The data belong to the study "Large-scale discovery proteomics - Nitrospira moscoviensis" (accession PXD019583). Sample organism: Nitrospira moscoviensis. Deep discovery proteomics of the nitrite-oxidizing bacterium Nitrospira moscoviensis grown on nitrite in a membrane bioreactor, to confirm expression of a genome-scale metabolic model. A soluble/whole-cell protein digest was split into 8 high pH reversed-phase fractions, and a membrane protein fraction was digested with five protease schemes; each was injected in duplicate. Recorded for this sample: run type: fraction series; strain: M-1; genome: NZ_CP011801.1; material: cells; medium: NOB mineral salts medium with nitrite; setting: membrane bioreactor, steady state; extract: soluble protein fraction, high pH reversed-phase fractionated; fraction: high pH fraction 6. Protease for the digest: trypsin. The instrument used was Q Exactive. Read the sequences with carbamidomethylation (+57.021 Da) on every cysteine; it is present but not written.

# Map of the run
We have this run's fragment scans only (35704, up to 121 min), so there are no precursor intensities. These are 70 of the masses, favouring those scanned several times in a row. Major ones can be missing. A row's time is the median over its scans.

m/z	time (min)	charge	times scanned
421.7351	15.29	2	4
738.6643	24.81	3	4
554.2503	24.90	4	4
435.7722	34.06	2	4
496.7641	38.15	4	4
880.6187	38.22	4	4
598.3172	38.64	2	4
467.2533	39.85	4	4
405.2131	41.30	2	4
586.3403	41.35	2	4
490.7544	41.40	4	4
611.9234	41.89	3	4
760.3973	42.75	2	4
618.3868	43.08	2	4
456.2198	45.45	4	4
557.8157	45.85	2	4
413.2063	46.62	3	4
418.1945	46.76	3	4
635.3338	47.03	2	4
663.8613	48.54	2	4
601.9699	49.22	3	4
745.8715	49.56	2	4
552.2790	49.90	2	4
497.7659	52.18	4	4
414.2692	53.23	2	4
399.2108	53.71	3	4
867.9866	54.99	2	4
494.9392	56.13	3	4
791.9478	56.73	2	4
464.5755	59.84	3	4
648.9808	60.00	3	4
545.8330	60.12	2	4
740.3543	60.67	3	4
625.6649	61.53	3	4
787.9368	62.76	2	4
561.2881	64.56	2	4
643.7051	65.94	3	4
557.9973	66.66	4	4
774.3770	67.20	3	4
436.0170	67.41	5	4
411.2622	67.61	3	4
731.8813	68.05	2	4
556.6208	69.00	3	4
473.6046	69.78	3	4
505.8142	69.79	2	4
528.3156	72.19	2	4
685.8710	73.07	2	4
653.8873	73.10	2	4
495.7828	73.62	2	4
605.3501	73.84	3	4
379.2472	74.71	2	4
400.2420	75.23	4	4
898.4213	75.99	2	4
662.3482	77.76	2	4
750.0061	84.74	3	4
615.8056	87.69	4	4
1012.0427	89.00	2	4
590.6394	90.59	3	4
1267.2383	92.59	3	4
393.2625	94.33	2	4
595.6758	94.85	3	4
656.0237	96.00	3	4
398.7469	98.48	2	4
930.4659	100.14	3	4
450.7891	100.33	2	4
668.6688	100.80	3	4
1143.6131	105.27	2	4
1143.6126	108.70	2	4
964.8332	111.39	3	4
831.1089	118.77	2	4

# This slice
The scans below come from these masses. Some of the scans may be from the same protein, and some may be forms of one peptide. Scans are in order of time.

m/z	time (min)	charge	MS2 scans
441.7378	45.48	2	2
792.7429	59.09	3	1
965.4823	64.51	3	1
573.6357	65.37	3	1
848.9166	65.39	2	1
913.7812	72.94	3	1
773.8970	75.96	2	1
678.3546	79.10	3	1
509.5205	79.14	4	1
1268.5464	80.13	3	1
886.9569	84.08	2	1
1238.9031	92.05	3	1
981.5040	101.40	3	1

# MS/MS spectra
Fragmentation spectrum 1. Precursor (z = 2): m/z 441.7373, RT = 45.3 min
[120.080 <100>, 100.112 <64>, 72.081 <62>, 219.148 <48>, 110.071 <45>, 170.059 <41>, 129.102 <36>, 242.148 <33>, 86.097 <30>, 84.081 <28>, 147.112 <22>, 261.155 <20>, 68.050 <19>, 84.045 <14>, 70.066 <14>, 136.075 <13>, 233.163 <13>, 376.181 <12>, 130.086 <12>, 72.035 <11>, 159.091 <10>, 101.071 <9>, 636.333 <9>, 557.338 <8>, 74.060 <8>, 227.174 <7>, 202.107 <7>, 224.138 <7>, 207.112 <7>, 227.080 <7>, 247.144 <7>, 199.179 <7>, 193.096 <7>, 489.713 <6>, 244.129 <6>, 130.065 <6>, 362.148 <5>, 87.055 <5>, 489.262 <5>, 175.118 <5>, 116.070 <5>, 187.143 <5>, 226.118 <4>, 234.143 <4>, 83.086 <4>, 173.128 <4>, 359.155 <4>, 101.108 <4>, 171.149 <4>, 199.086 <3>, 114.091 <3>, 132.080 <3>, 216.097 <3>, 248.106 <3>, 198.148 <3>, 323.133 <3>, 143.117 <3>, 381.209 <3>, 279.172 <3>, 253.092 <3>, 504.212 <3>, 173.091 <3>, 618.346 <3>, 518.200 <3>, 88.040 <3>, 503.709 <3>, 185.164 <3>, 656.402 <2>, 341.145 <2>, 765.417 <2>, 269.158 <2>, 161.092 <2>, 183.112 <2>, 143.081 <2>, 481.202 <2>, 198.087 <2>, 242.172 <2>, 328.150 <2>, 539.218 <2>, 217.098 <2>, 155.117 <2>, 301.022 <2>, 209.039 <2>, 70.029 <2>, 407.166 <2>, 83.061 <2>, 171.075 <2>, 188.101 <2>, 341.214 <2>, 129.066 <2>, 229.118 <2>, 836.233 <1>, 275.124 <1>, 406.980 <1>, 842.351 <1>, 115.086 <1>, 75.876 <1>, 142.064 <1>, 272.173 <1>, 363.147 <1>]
Best candidate: FVFIDNK
Estimated probability: 98%
Other candidates: none
Assigned peaks: immonium V at 72.081 | immonium K-NH3 at 84.081 | immonium L/I at 86.097 | immonium N at 87.055 | immonium D at 88.040 | immonium K at 101.108 | immonium F at 120.080 | y1-H2O at 129.102 | y1-NH3 at 130.086 | y1 at 147.112 | a2 at 219.148 | y2-NH3 at 244.129 | b2 at 247.144 | y2 at 261.155 | y3-NH3 at 359.155 | y3 at 376.181 | y4 at 489.262 | y5 at 636.333

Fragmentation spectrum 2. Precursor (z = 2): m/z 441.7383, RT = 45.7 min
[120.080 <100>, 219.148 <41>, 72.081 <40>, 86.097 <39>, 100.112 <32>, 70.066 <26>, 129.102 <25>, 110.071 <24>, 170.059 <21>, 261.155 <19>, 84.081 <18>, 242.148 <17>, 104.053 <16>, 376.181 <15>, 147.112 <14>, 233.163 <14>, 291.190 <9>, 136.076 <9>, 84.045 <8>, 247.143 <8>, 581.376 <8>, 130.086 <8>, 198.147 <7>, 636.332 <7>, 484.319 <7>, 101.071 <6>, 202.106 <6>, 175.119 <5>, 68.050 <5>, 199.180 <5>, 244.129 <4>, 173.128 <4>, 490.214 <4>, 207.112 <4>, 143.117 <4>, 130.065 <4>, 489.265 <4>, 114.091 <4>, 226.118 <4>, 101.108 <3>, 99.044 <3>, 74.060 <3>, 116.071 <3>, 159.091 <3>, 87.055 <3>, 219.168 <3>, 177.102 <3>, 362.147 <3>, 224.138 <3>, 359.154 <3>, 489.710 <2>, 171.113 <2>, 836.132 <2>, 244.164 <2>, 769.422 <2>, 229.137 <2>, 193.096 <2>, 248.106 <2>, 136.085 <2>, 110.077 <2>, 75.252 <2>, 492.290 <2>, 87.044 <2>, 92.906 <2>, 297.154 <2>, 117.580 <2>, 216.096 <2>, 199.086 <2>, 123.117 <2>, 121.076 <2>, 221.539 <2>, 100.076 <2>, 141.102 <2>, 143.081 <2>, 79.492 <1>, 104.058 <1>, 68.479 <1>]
The same precursor as scan 1 and at about the same time. The peaks in common include scan 1's b2, y1, y2, y3, y4 and y5.
Best candidate: FVFIDNK
Estimated probability: 99%
Other candidates: none
Assigned peaks: immonium V at 72.081 | immonium K-NH3 at 84.081 | immonium L/I at 86.097 | immonium N at 87.055 | immonium K at 101.108 | immonium F at 120.080 | y1-H2O at 129.102 | y1-NH3 at 130.086 | y1 at 147.112 | a2 at 219.148 | y2-NH3 at 244.129 | b2 at 247.143 | y2 at 261.155 | y3-NH3 at 359.154 | y3 at 376.181 | y4 at 489.265 | y5 at 636.332

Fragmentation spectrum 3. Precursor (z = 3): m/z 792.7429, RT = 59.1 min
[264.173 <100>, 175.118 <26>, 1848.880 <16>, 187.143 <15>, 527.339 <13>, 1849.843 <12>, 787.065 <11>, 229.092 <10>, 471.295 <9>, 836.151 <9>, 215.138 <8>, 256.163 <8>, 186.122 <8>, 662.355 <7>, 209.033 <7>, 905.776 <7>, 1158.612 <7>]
Best candidate: NNQGGGYRPFEVTTIVDPVRR at M+1
Estimated probability: 60%
Other candidates: none
Assigned peaks: y1 at 175.118 | internal TI-CO at 187.143 | internal TI at 215.138 | b2 at 229.092 | y4^2 at 264.173 | y4 at 527.339 | b17 at 1848.880

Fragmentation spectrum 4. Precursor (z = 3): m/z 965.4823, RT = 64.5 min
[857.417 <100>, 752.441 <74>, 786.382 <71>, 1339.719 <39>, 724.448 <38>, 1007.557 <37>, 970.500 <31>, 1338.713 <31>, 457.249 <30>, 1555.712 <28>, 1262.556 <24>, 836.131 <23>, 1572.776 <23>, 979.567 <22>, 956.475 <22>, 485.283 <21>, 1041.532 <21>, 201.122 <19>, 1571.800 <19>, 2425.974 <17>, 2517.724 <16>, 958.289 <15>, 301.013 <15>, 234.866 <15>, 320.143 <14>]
Best candidate: RITNPGLPSAPFSPCQEAIAGGSQPNAR at M+1
Estimated probability: 90%
Other candidates: none
Assigned peaks: y4 at 457.249 | b4 at 485.283 | b7 at 752.441 | y8 at 786.382 | y9 at 857.417 | y10 at 970.500 | a10 at 979.567 | b10 at 1007.557 | y11 at 1041.532 | b13 at 1338.713 | b13+i at 1339.719 | y15 at 1555.712

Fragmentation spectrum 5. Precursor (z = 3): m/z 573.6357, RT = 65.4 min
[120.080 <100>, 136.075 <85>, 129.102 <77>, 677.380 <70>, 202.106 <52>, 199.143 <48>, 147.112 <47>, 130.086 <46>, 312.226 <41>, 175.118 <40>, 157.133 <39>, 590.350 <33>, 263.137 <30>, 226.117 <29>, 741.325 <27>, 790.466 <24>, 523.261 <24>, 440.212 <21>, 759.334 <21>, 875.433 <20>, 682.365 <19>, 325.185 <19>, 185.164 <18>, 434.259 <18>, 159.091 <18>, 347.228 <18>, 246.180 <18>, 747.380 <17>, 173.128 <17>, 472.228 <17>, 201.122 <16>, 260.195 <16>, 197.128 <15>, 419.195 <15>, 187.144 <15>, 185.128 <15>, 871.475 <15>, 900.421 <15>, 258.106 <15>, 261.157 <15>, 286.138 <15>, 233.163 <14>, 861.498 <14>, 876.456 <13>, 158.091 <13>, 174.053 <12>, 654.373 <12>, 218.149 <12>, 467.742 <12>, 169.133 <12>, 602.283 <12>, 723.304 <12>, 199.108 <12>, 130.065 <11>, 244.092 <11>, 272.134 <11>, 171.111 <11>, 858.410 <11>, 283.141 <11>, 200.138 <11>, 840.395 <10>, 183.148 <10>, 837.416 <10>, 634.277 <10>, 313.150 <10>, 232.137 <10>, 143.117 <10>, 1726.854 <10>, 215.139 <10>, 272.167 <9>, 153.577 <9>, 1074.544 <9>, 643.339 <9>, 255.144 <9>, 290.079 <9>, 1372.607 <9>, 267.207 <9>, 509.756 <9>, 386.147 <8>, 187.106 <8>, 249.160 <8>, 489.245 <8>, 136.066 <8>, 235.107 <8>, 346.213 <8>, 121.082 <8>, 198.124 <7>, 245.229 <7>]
Best candidate: MPVQDTSVALSGVSSLK
Estimated probability: 99%
Other candidates: none
Assigned peaks: y1-H2O at 129.102 | y1-NH3 at 130.086 | y1 at 147.112 | y2 at 260.195 | internal PVQ at 325.185 | y3 at 347.228 | y4 at 434.259 | internal PVQD at 440.212 | y6 at 590.350 | y7 at 677.380 | b7-H2O at 741.325 | b7 at 759.334 | y8 at 790.466 | b8-H2O at 840.395 | b8 at 858.410 | y9 at 861.498

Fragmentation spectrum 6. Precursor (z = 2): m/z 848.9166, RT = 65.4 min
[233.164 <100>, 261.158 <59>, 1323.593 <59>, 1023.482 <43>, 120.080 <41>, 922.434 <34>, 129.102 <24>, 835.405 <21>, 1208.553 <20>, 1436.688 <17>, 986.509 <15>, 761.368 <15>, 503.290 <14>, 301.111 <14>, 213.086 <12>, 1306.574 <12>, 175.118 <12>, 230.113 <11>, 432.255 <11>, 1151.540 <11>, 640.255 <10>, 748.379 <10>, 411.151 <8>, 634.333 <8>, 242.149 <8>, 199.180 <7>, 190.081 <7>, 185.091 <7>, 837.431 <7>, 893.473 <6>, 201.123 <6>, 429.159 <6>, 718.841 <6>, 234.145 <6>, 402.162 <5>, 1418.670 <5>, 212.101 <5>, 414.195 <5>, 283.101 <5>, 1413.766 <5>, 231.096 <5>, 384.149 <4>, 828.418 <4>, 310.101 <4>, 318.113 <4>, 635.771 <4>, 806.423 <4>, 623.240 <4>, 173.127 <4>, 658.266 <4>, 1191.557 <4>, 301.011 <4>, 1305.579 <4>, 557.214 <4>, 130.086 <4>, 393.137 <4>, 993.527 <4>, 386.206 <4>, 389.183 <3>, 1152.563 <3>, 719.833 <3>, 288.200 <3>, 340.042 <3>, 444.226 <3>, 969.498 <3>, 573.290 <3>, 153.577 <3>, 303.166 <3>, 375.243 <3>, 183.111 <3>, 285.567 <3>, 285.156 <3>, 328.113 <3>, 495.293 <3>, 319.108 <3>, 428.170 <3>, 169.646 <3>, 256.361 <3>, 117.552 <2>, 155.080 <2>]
Best candidate: FIIN(+0.98)GQTSSNMAGSLR
Estimated probability: 90%
Other candidates: none
Assigned peaks: immonium F at 120.080 | internal SL-CO at 173.127 | y1 at 175.118 | internal SL-H2O at 183.111 | internal SL at 201.123 | internal QT-H2O at 212.101 | internal QT at 230.113 | a2 at 233.164 | b2 at 261.158 | y2 at 288.200 | internal N(+0.98)GQ at 301.111 | internal N(+0.98)GQT at 402.162 | internal IN(+0.98)GQ at 414.195 | y4 at 432.255 | y5 at 503.290 | y6 at 634.333 | y14^2 at 718.841 | y7 at 748.379 | y8 at 835.405 | y9 at 922.434 | y10 at 1023.482 | y11 at 1151.540 | y12 at 1208.553 | b13-NH3 at 1305.579 | y13-NH3 at 1306.574 | y13 at 1323.593 | y14-H2O at 1418.670 | y14 at 1436.688

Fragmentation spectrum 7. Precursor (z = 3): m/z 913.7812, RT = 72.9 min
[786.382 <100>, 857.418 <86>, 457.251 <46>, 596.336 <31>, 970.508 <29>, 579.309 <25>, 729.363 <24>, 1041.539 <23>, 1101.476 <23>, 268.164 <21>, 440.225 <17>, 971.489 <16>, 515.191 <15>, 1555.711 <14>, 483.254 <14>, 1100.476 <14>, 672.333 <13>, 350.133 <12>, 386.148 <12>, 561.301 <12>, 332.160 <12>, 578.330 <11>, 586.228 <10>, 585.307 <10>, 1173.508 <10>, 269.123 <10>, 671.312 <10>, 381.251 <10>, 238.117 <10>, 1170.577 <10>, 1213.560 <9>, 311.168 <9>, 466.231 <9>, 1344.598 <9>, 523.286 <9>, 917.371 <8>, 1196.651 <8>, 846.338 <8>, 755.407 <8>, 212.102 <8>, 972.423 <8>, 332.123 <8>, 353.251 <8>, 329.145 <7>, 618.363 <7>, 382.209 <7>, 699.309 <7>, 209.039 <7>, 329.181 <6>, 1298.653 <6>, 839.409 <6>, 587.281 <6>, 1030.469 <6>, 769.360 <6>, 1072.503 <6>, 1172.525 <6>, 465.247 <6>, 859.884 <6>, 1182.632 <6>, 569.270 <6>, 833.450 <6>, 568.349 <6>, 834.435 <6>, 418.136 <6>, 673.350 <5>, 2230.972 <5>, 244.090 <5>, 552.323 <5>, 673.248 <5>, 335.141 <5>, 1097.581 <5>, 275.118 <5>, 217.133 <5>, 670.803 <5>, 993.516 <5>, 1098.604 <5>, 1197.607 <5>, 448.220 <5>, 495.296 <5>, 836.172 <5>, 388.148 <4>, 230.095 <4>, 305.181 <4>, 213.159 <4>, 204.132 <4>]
Best candidate: ITNPGLPSAPFSPCQEAIAGGSQPNAR at M+2
Estimated probability: 99%
Other candidates: none
Assigned peaks: internal NP at 212.102 | internal PGL at 268.164 | internal NPG at 269.123 | b3-H2O at 311.168 | internal QEA at 329.145 | b3 at 329.181 | internal PFS at 332.160 | internal NPGL at 382.209 | internal PCQ at 386.148 | internal CQE at 418.136 | y4-NH3 at 440.225 | y4 at 457.251 | b5-H2O at 465.247 | b5-NH3 at 466.231 | b5 at 483.254 | internal PCQE at 515.191 | internal PGLPSA at 523.286 | b6-H2O at 578.330 | b6-NH3 at 579.309 | y5 at 585.307 | internal PCQEA at 586.228 | internal PSAPFS at 587.281 | b6 at 596.336 | y6 at 672.333 | internal PCQEAI at 699.309 | y7 at 729.363 | y8-NH3 at 769.360 | y8 at 786.382 | b9-H2O at 833.450 | b9-NH3 at 834.435 | y9-H2O at 839.409 | y9 at 857.418 | y10 at 970.508 | y11 at 1041.539 | y12 at 1170.577 | y13 at 1298.653 | y15 at 1555.711

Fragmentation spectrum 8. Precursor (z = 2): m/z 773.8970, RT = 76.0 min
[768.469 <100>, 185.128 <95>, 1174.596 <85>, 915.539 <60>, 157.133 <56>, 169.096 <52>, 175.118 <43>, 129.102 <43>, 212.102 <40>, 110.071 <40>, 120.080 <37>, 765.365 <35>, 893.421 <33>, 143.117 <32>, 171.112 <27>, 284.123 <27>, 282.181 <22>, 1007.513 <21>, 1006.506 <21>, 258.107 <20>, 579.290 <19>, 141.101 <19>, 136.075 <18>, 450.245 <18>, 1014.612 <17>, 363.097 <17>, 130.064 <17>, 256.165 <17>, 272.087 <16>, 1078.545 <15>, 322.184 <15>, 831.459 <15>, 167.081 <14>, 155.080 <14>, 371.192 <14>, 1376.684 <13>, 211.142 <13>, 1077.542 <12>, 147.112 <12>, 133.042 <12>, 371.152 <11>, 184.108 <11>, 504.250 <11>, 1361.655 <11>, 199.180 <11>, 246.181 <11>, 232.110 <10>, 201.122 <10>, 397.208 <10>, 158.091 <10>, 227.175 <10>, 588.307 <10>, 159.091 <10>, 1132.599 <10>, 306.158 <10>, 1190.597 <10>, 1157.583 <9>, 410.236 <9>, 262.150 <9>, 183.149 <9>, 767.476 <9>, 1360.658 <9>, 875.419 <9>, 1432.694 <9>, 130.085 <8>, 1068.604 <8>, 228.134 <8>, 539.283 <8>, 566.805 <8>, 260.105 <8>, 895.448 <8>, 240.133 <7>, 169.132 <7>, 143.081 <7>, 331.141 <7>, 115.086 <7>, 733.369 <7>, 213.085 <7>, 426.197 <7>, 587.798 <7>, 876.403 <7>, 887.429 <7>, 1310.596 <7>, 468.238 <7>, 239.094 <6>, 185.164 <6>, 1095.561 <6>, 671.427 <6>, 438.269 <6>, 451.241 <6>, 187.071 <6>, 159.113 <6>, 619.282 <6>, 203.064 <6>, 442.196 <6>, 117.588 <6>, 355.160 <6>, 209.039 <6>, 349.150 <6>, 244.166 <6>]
Best candidate: AVSDCVFPGAVLGVR
Estimated probability: 70%
Other candidates: none
Assigned peaks: immonium F at 120.080 | immonium C(cam) at 133.042 | a2 at 143.117 | y1-NH3 at 158.091 | b2 at 171.112 | y1 at 175.118 | internal GAV at 228.134 | b3-H2O at 240.133 | b4-H2O at 355.160 | internal SDC at 363.097 | internal PGAVL at 438.269 | y7 at 671.427 | y8 at 768.469 | b8 at 876.403 | y9 at 915.539 | y10 at 1014.612 | y13 at 1376.684

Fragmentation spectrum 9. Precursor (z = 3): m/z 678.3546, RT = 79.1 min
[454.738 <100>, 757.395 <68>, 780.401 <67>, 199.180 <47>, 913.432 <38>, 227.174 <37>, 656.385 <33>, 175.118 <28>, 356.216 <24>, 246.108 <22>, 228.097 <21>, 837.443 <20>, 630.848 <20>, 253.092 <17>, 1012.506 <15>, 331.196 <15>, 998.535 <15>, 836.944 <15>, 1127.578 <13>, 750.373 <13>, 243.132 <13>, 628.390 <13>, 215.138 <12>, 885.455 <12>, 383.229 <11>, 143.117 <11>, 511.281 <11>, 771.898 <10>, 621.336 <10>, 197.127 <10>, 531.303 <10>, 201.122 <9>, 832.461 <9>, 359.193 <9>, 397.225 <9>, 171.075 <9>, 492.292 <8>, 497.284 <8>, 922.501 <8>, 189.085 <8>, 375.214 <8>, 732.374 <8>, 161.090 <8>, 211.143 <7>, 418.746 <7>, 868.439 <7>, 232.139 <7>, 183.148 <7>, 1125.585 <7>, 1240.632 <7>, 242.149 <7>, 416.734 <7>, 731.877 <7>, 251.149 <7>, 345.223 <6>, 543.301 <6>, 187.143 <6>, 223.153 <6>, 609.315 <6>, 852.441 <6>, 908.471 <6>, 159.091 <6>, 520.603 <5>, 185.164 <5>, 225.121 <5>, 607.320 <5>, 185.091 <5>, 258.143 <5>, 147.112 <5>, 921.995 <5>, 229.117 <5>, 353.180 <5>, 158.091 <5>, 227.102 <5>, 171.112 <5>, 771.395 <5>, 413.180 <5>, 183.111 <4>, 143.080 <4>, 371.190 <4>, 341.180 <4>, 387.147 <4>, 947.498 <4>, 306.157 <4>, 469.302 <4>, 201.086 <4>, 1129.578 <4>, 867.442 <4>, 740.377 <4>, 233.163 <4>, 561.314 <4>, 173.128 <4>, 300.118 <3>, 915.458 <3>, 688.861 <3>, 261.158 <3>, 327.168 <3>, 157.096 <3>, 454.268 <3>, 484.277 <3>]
Best candidate: AFRPAIHDLVYEEFLGR
Estimated probability: 99%
Other candidates: none
Assigned peaks: y1-NH3 at 158.091 | y1 at 175.118 | y2 at 232.139 | y3 at 345.223 | b3 at 375.214 | b7^2 at 397.225 | b8^2 at 454.738 | y4 at 492.292 | b9^2 at 511.281 | b5 at 543.301 | y5 at 621.336 | a6 at 628.390 | b6 at 656.385 | y6-H2O at 732.374 | y6 at 750.373 | b13^2 at 771.395 | b8 at 908.471 | y7 at 913.432 | y8 at 1012.506 | y9 at 1125.585 | y10 at 1240.632
Likely interfering peptide: LLELQPEWIGR, charge 2, m/z 677.38; its peaks: b2 at 227.174 | b3 at 356.216 | b4 at 469.302 | y4 at 531.303 | y6 at 757.395 | y7 at 885.455 | y8 at 998.535 | y9 at 1127.578

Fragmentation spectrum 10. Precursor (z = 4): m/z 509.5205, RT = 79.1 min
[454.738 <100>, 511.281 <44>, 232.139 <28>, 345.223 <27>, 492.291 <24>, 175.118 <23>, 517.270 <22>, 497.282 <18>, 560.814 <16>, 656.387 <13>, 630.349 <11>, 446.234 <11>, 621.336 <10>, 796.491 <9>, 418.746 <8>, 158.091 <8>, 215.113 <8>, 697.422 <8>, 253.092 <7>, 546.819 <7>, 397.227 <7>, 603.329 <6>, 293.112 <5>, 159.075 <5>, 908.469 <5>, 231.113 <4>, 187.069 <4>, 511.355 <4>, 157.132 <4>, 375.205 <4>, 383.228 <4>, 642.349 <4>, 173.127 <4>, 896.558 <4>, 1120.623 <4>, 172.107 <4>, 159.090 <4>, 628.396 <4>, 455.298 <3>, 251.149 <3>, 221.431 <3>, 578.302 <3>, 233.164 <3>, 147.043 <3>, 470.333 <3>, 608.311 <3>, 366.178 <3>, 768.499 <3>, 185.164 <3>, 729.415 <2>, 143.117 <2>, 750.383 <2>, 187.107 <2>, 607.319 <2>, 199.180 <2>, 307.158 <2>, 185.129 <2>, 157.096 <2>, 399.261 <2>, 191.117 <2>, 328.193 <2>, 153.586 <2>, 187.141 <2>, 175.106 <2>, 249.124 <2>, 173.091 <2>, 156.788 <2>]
Best candidate: AFRPAIHDLVYEEFLGR at M+2
Estimated probability: 99%
Other candidates: none
Assigned peaks: internal AI-CO at 157.132 | y1-NH3 at 158.091 | y1 at 175.118 | internal AI at 185.129 | a2 at 191.117 | y2-NH3 at 215.113 | y2 at 232.139 | internal IH at 251.149 | internal HD at 253.092 | internal YE at 293.112 | y3-NH3 at 328.193 | y3 at 345.223 | internal IHD at 366.178 | b7^2 at 397.227 | b8^2 at 454.738 | y4 at 492.291 | b9^2 at 511.281 | b10^2 at 560.814 | y5-H2O at 603.329 | y5 at 621.336 | b11^2 at 642.349 | b6 at 656.387 | y6 at 750.383 | b8 at 908.469 | b10 at 1120.623

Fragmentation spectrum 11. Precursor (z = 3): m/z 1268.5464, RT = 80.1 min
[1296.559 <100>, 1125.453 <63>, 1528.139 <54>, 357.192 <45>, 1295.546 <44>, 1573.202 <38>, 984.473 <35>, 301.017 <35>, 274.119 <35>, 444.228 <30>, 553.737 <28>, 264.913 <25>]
Best candidate: GIWSSQSPPLTFQQGDHNCSYDAVESGNTSGCWK at M+3
Estimated probability: 60%
Other candidates: none
Assigned peaks: b3 at 357.192 | b4 at 444.228 | y10 at 1125.453 | y12 at 1295.546 | y12+i at 1296.559 | y27^2 at 1528.139

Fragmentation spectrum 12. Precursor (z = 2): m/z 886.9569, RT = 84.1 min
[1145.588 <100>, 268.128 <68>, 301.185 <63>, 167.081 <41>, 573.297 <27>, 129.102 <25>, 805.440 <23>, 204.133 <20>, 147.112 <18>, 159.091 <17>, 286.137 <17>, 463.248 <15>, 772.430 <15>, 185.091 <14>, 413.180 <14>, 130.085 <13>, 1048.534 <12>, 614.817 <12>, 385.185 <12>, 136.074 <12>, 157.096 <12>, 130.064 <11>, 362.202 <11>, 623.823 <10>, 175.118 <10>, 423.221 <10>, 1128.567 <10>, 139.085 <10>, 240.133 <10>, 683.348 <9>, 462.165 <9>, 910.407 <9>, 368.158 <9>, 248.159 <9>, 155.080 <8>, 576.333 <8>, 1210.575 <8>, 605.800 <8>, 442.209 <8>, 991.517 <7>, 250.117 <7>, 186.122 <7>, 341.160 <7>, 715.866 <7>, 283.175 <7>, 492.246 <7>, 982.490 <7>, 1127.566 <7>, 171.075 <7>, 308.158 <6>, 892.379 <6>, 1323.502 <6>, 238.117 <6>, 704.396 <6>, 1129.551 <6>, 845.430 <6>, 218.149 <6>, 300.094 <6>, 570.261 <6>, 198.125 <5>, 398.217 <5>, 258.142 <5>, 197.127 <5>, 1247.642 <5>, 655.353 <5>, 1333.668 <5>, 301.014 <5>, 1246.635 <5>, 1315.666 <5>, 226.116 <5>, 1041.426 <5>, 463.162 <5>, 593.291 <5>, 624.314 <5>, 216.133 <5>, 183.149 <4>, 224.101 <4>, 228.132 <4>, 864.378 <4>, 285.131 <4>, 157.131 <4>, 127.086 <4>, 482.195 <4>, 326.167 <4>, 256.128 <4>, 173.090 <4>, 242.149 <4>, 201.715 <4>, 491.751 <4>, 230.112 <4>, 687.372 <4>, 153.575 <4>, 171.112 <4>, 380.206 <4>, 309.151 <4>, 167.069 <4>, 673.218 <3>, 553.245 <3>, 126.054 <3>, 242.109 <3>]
Best candidate: QTIPSTPGWTQLTNTK
Estimated probability: 99%
Other candidates: none
Assigned peaks: y1-H2O at 129.102 | y1-NH3 at 130.085 | y1 at 147.112 | immonium W at 159.091 | b2 at 230.112 | internal TPG-H2O at 238.117 | y2 at 248.159 | internal TPG at 256.128 | internal PST-H2O at 268.128 | internal PST at 286.137 | b3-NH3 at 326.167 | internal PGW at 341.160 | y3 at 362.202 | b4-NH3 at 423.221 | internal TPGW at 442.209 | y4 at 463.248 | internal PGWTQ at 570.261 | y10^2 at 573.297 | y5 at 576.333 | y11-H2O^2 at 614.817 | y11^2 at 623.823 | internal PGWTQL at 683.348 | y6-NH3 at 687.372 | y6 at 704.396 | y13^2 at 715.866 | y7 at 805.440 | y8 at 991.517 | y9 at 1048.534 | y10-NH3 at 1128.567 | y10 at 1145.588 | y11 at 1246.635 | y11+i at 1247.642 | y12-H2O at 1315.666 | y12 at 1333.668

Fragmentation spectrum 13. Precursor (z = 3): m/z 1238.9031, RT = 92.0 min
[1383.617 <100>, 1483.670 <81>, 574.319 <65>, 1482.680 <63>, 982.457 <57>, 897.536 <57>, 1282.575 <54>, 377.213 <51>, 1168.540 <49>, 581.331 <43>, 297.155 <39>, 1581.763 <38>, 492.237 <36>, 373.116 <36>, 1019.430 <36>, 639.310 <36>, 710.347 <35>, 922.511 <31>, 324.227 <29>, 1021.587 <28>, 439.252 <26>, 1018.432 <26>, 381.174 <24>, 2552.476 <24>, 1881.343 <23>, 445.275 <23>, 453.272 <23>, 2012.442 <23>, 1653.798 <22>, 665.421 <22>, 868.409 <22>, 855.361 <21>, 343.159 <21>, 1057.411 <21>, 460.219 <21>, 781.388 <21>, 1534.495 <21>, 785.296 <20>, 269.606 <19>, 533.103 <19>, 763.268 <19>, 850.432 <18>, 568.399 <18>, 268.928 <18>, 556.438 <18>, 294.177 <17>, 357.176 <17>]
Best candidate: SVCPDPAQYPTIQGAEGCQAVVTNWNSAAFDTTR at M+3
Estimated probability: 85%
Other candidates: none
Assigned peaks: internal PAQ at 297.155 | internal CPD at 373.116 | y3 at 377.213 | internal PDPA at 381.174 | internal PAQY at 460.219 | y4 at 492.237 | y5 at 639.310 | y6 at 710.347 | y7 at 781.388 | b8 at 855.361 | y8 at 868.409 | y9 at 982.457 | b9 at 1018.432 | b9+i at 1019.430 | y10 at 1168.540 | y11 at 1282.575 | y12 at 1383.617 | y13 at 1482.680 | y14 at 1581.763

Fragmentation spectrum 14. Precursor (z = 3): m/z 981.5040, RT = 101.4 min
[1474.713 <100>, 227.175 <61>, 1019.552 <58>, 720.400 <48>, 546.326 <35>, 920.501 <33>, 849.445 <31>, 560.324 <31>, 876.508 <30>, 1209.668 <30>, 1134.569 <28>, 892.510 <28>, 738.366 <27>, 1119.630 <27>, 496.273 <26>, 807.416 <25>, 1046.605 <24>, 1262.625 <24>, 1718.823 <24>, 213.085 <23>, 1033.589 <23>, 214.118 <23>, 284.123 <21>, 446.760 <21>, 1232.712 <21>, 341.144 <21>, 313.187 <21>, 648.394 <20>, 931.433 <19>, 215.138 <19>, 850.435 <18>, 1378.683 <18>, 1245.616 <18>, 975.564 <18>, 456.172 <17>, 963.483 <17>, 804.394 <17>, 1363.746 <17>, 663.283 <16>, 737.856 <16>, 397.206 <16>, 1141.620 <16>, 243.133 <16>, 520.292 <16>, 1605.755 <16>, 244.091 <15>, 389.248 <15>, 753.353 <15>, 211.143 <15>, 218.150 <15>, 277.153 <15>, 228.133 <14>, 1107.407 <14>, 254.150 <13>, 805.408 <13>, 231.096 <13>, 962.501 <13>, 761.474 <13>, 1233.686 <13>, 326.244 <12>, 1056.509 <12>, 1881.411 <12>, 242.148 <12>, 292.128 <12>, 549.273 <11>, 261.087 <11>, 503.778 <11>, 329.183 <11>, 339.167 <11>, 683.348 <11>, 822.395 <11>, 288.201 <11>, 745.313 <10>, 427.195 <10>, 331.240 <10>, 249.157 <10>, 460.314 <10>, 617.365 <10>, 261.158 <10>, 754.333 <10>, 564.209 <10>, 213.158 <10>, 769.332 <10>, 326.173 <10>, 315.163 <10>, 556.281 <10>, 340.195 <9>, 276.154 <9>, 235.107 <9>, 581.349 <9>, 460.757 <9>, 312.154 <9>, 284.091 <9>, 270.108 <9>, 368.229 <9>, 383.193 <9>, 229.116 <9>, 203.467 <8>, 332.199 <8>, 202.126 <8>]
Best candidate: LIVWGGGHNGYYGNELYAVDLSTLTVK at M+3
Estimated probability: 80%
Other candidates: LIVWGGGHN(+0.98)GYYGNELYAVDLSTLTVK at M+2 - 10%
Assigned peaks for the leading candidate: b2 at 227.175 | b3 at 326.244 | y4 at 460.314 | y6 at 648.394 | y7 at 761.474 | y8 at 876.508 | y9 at 975.564 | y10 at 1046.605 | y11 at 1209.668

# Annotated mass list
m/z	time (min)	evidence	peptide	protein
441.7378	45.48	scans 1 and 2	FVFIDNK	Fibronectin type-III domain-containing protein (A0A0K2GFN6)
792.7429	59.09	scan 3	NNQGGGYRPFEVTTIVDPVRR at M+1 (uncertain)	Fibronectin type-III domain-containing protein (A0A0K2GFN6), if the peptide is right
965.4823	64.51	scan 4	RITNPGLPSAPFSPCQEAIAGGSQPNAR at M+1	Fibronectin type-III domain-containing protein (A0A0K2GFN6)
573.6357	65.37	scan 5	MPVQDTSVALSGVSSLK	Fibronectin type-III domain-containing protein (A0A0K2GFN6)
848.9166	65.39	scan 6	FIIN(+0.98)GQTSSNMAGSLR	Fibronectin type-III domain-containing protein (A0A0K2GFN6)
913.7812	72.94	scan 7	ITNPGLPSAPFSPCQEAIAGGSQPNAR at M+2	Fibronectin type-III domain-containing protein (A0A0K2GFN6)
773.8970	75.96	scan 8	AVSDCVFPGAVLGVR (uncertain)	Putative Esterase, beta-lactamase family (A0A0K2G814), if the peptide is right
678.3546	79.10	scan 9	AFRPAIHDLVYEEFLGR	Putative Esterase, beta-lactamase family (A0A0K2G814)
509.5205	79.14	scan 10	AFRPAIHDLVYEEFLGR at M+2	Putative Esterase, beta-lactamase family (A0A0K2G814)
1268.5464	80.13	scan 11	GIWSSQSPPLTFQQGDHNCSYDAVESGNTSGCWK at M+3 (uncertain)	Fibronectin type-III domain-containing protein (A0A0K2GFN6), if the peptide is right
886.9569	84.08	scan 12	QTIPSTPGWTQLTNTK	Fibronectin type-III domain-containing protein (A0A0K2GFN6)
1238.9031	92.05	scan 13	SVCPDPAQYPTIQGAEGCQAVVTNWNSAAFDTTR at M+3	Fibronectin type-III domain-containing protein (A0A0K2GFN6)
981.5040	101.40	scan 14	LIVWGGGHNGYYGNELYAVDLSTLTVK at M+3 (uncertain)	Fibronectin type-III domain-containing protein (A0A0K2GFN6)

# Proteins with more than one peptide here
- Scans 1, 2, 4, 5, 6, 7, 12, 13 and 14: 8 peptides of Fibronectin type-III domain-containing protein (NITMOv2_3374, A0A0K2GFN6). These scans cover residues 27-42, 45-78, 81-135, 210-216 and 521-553 of its 779 residues. Scans 3 and 11 may belong here too.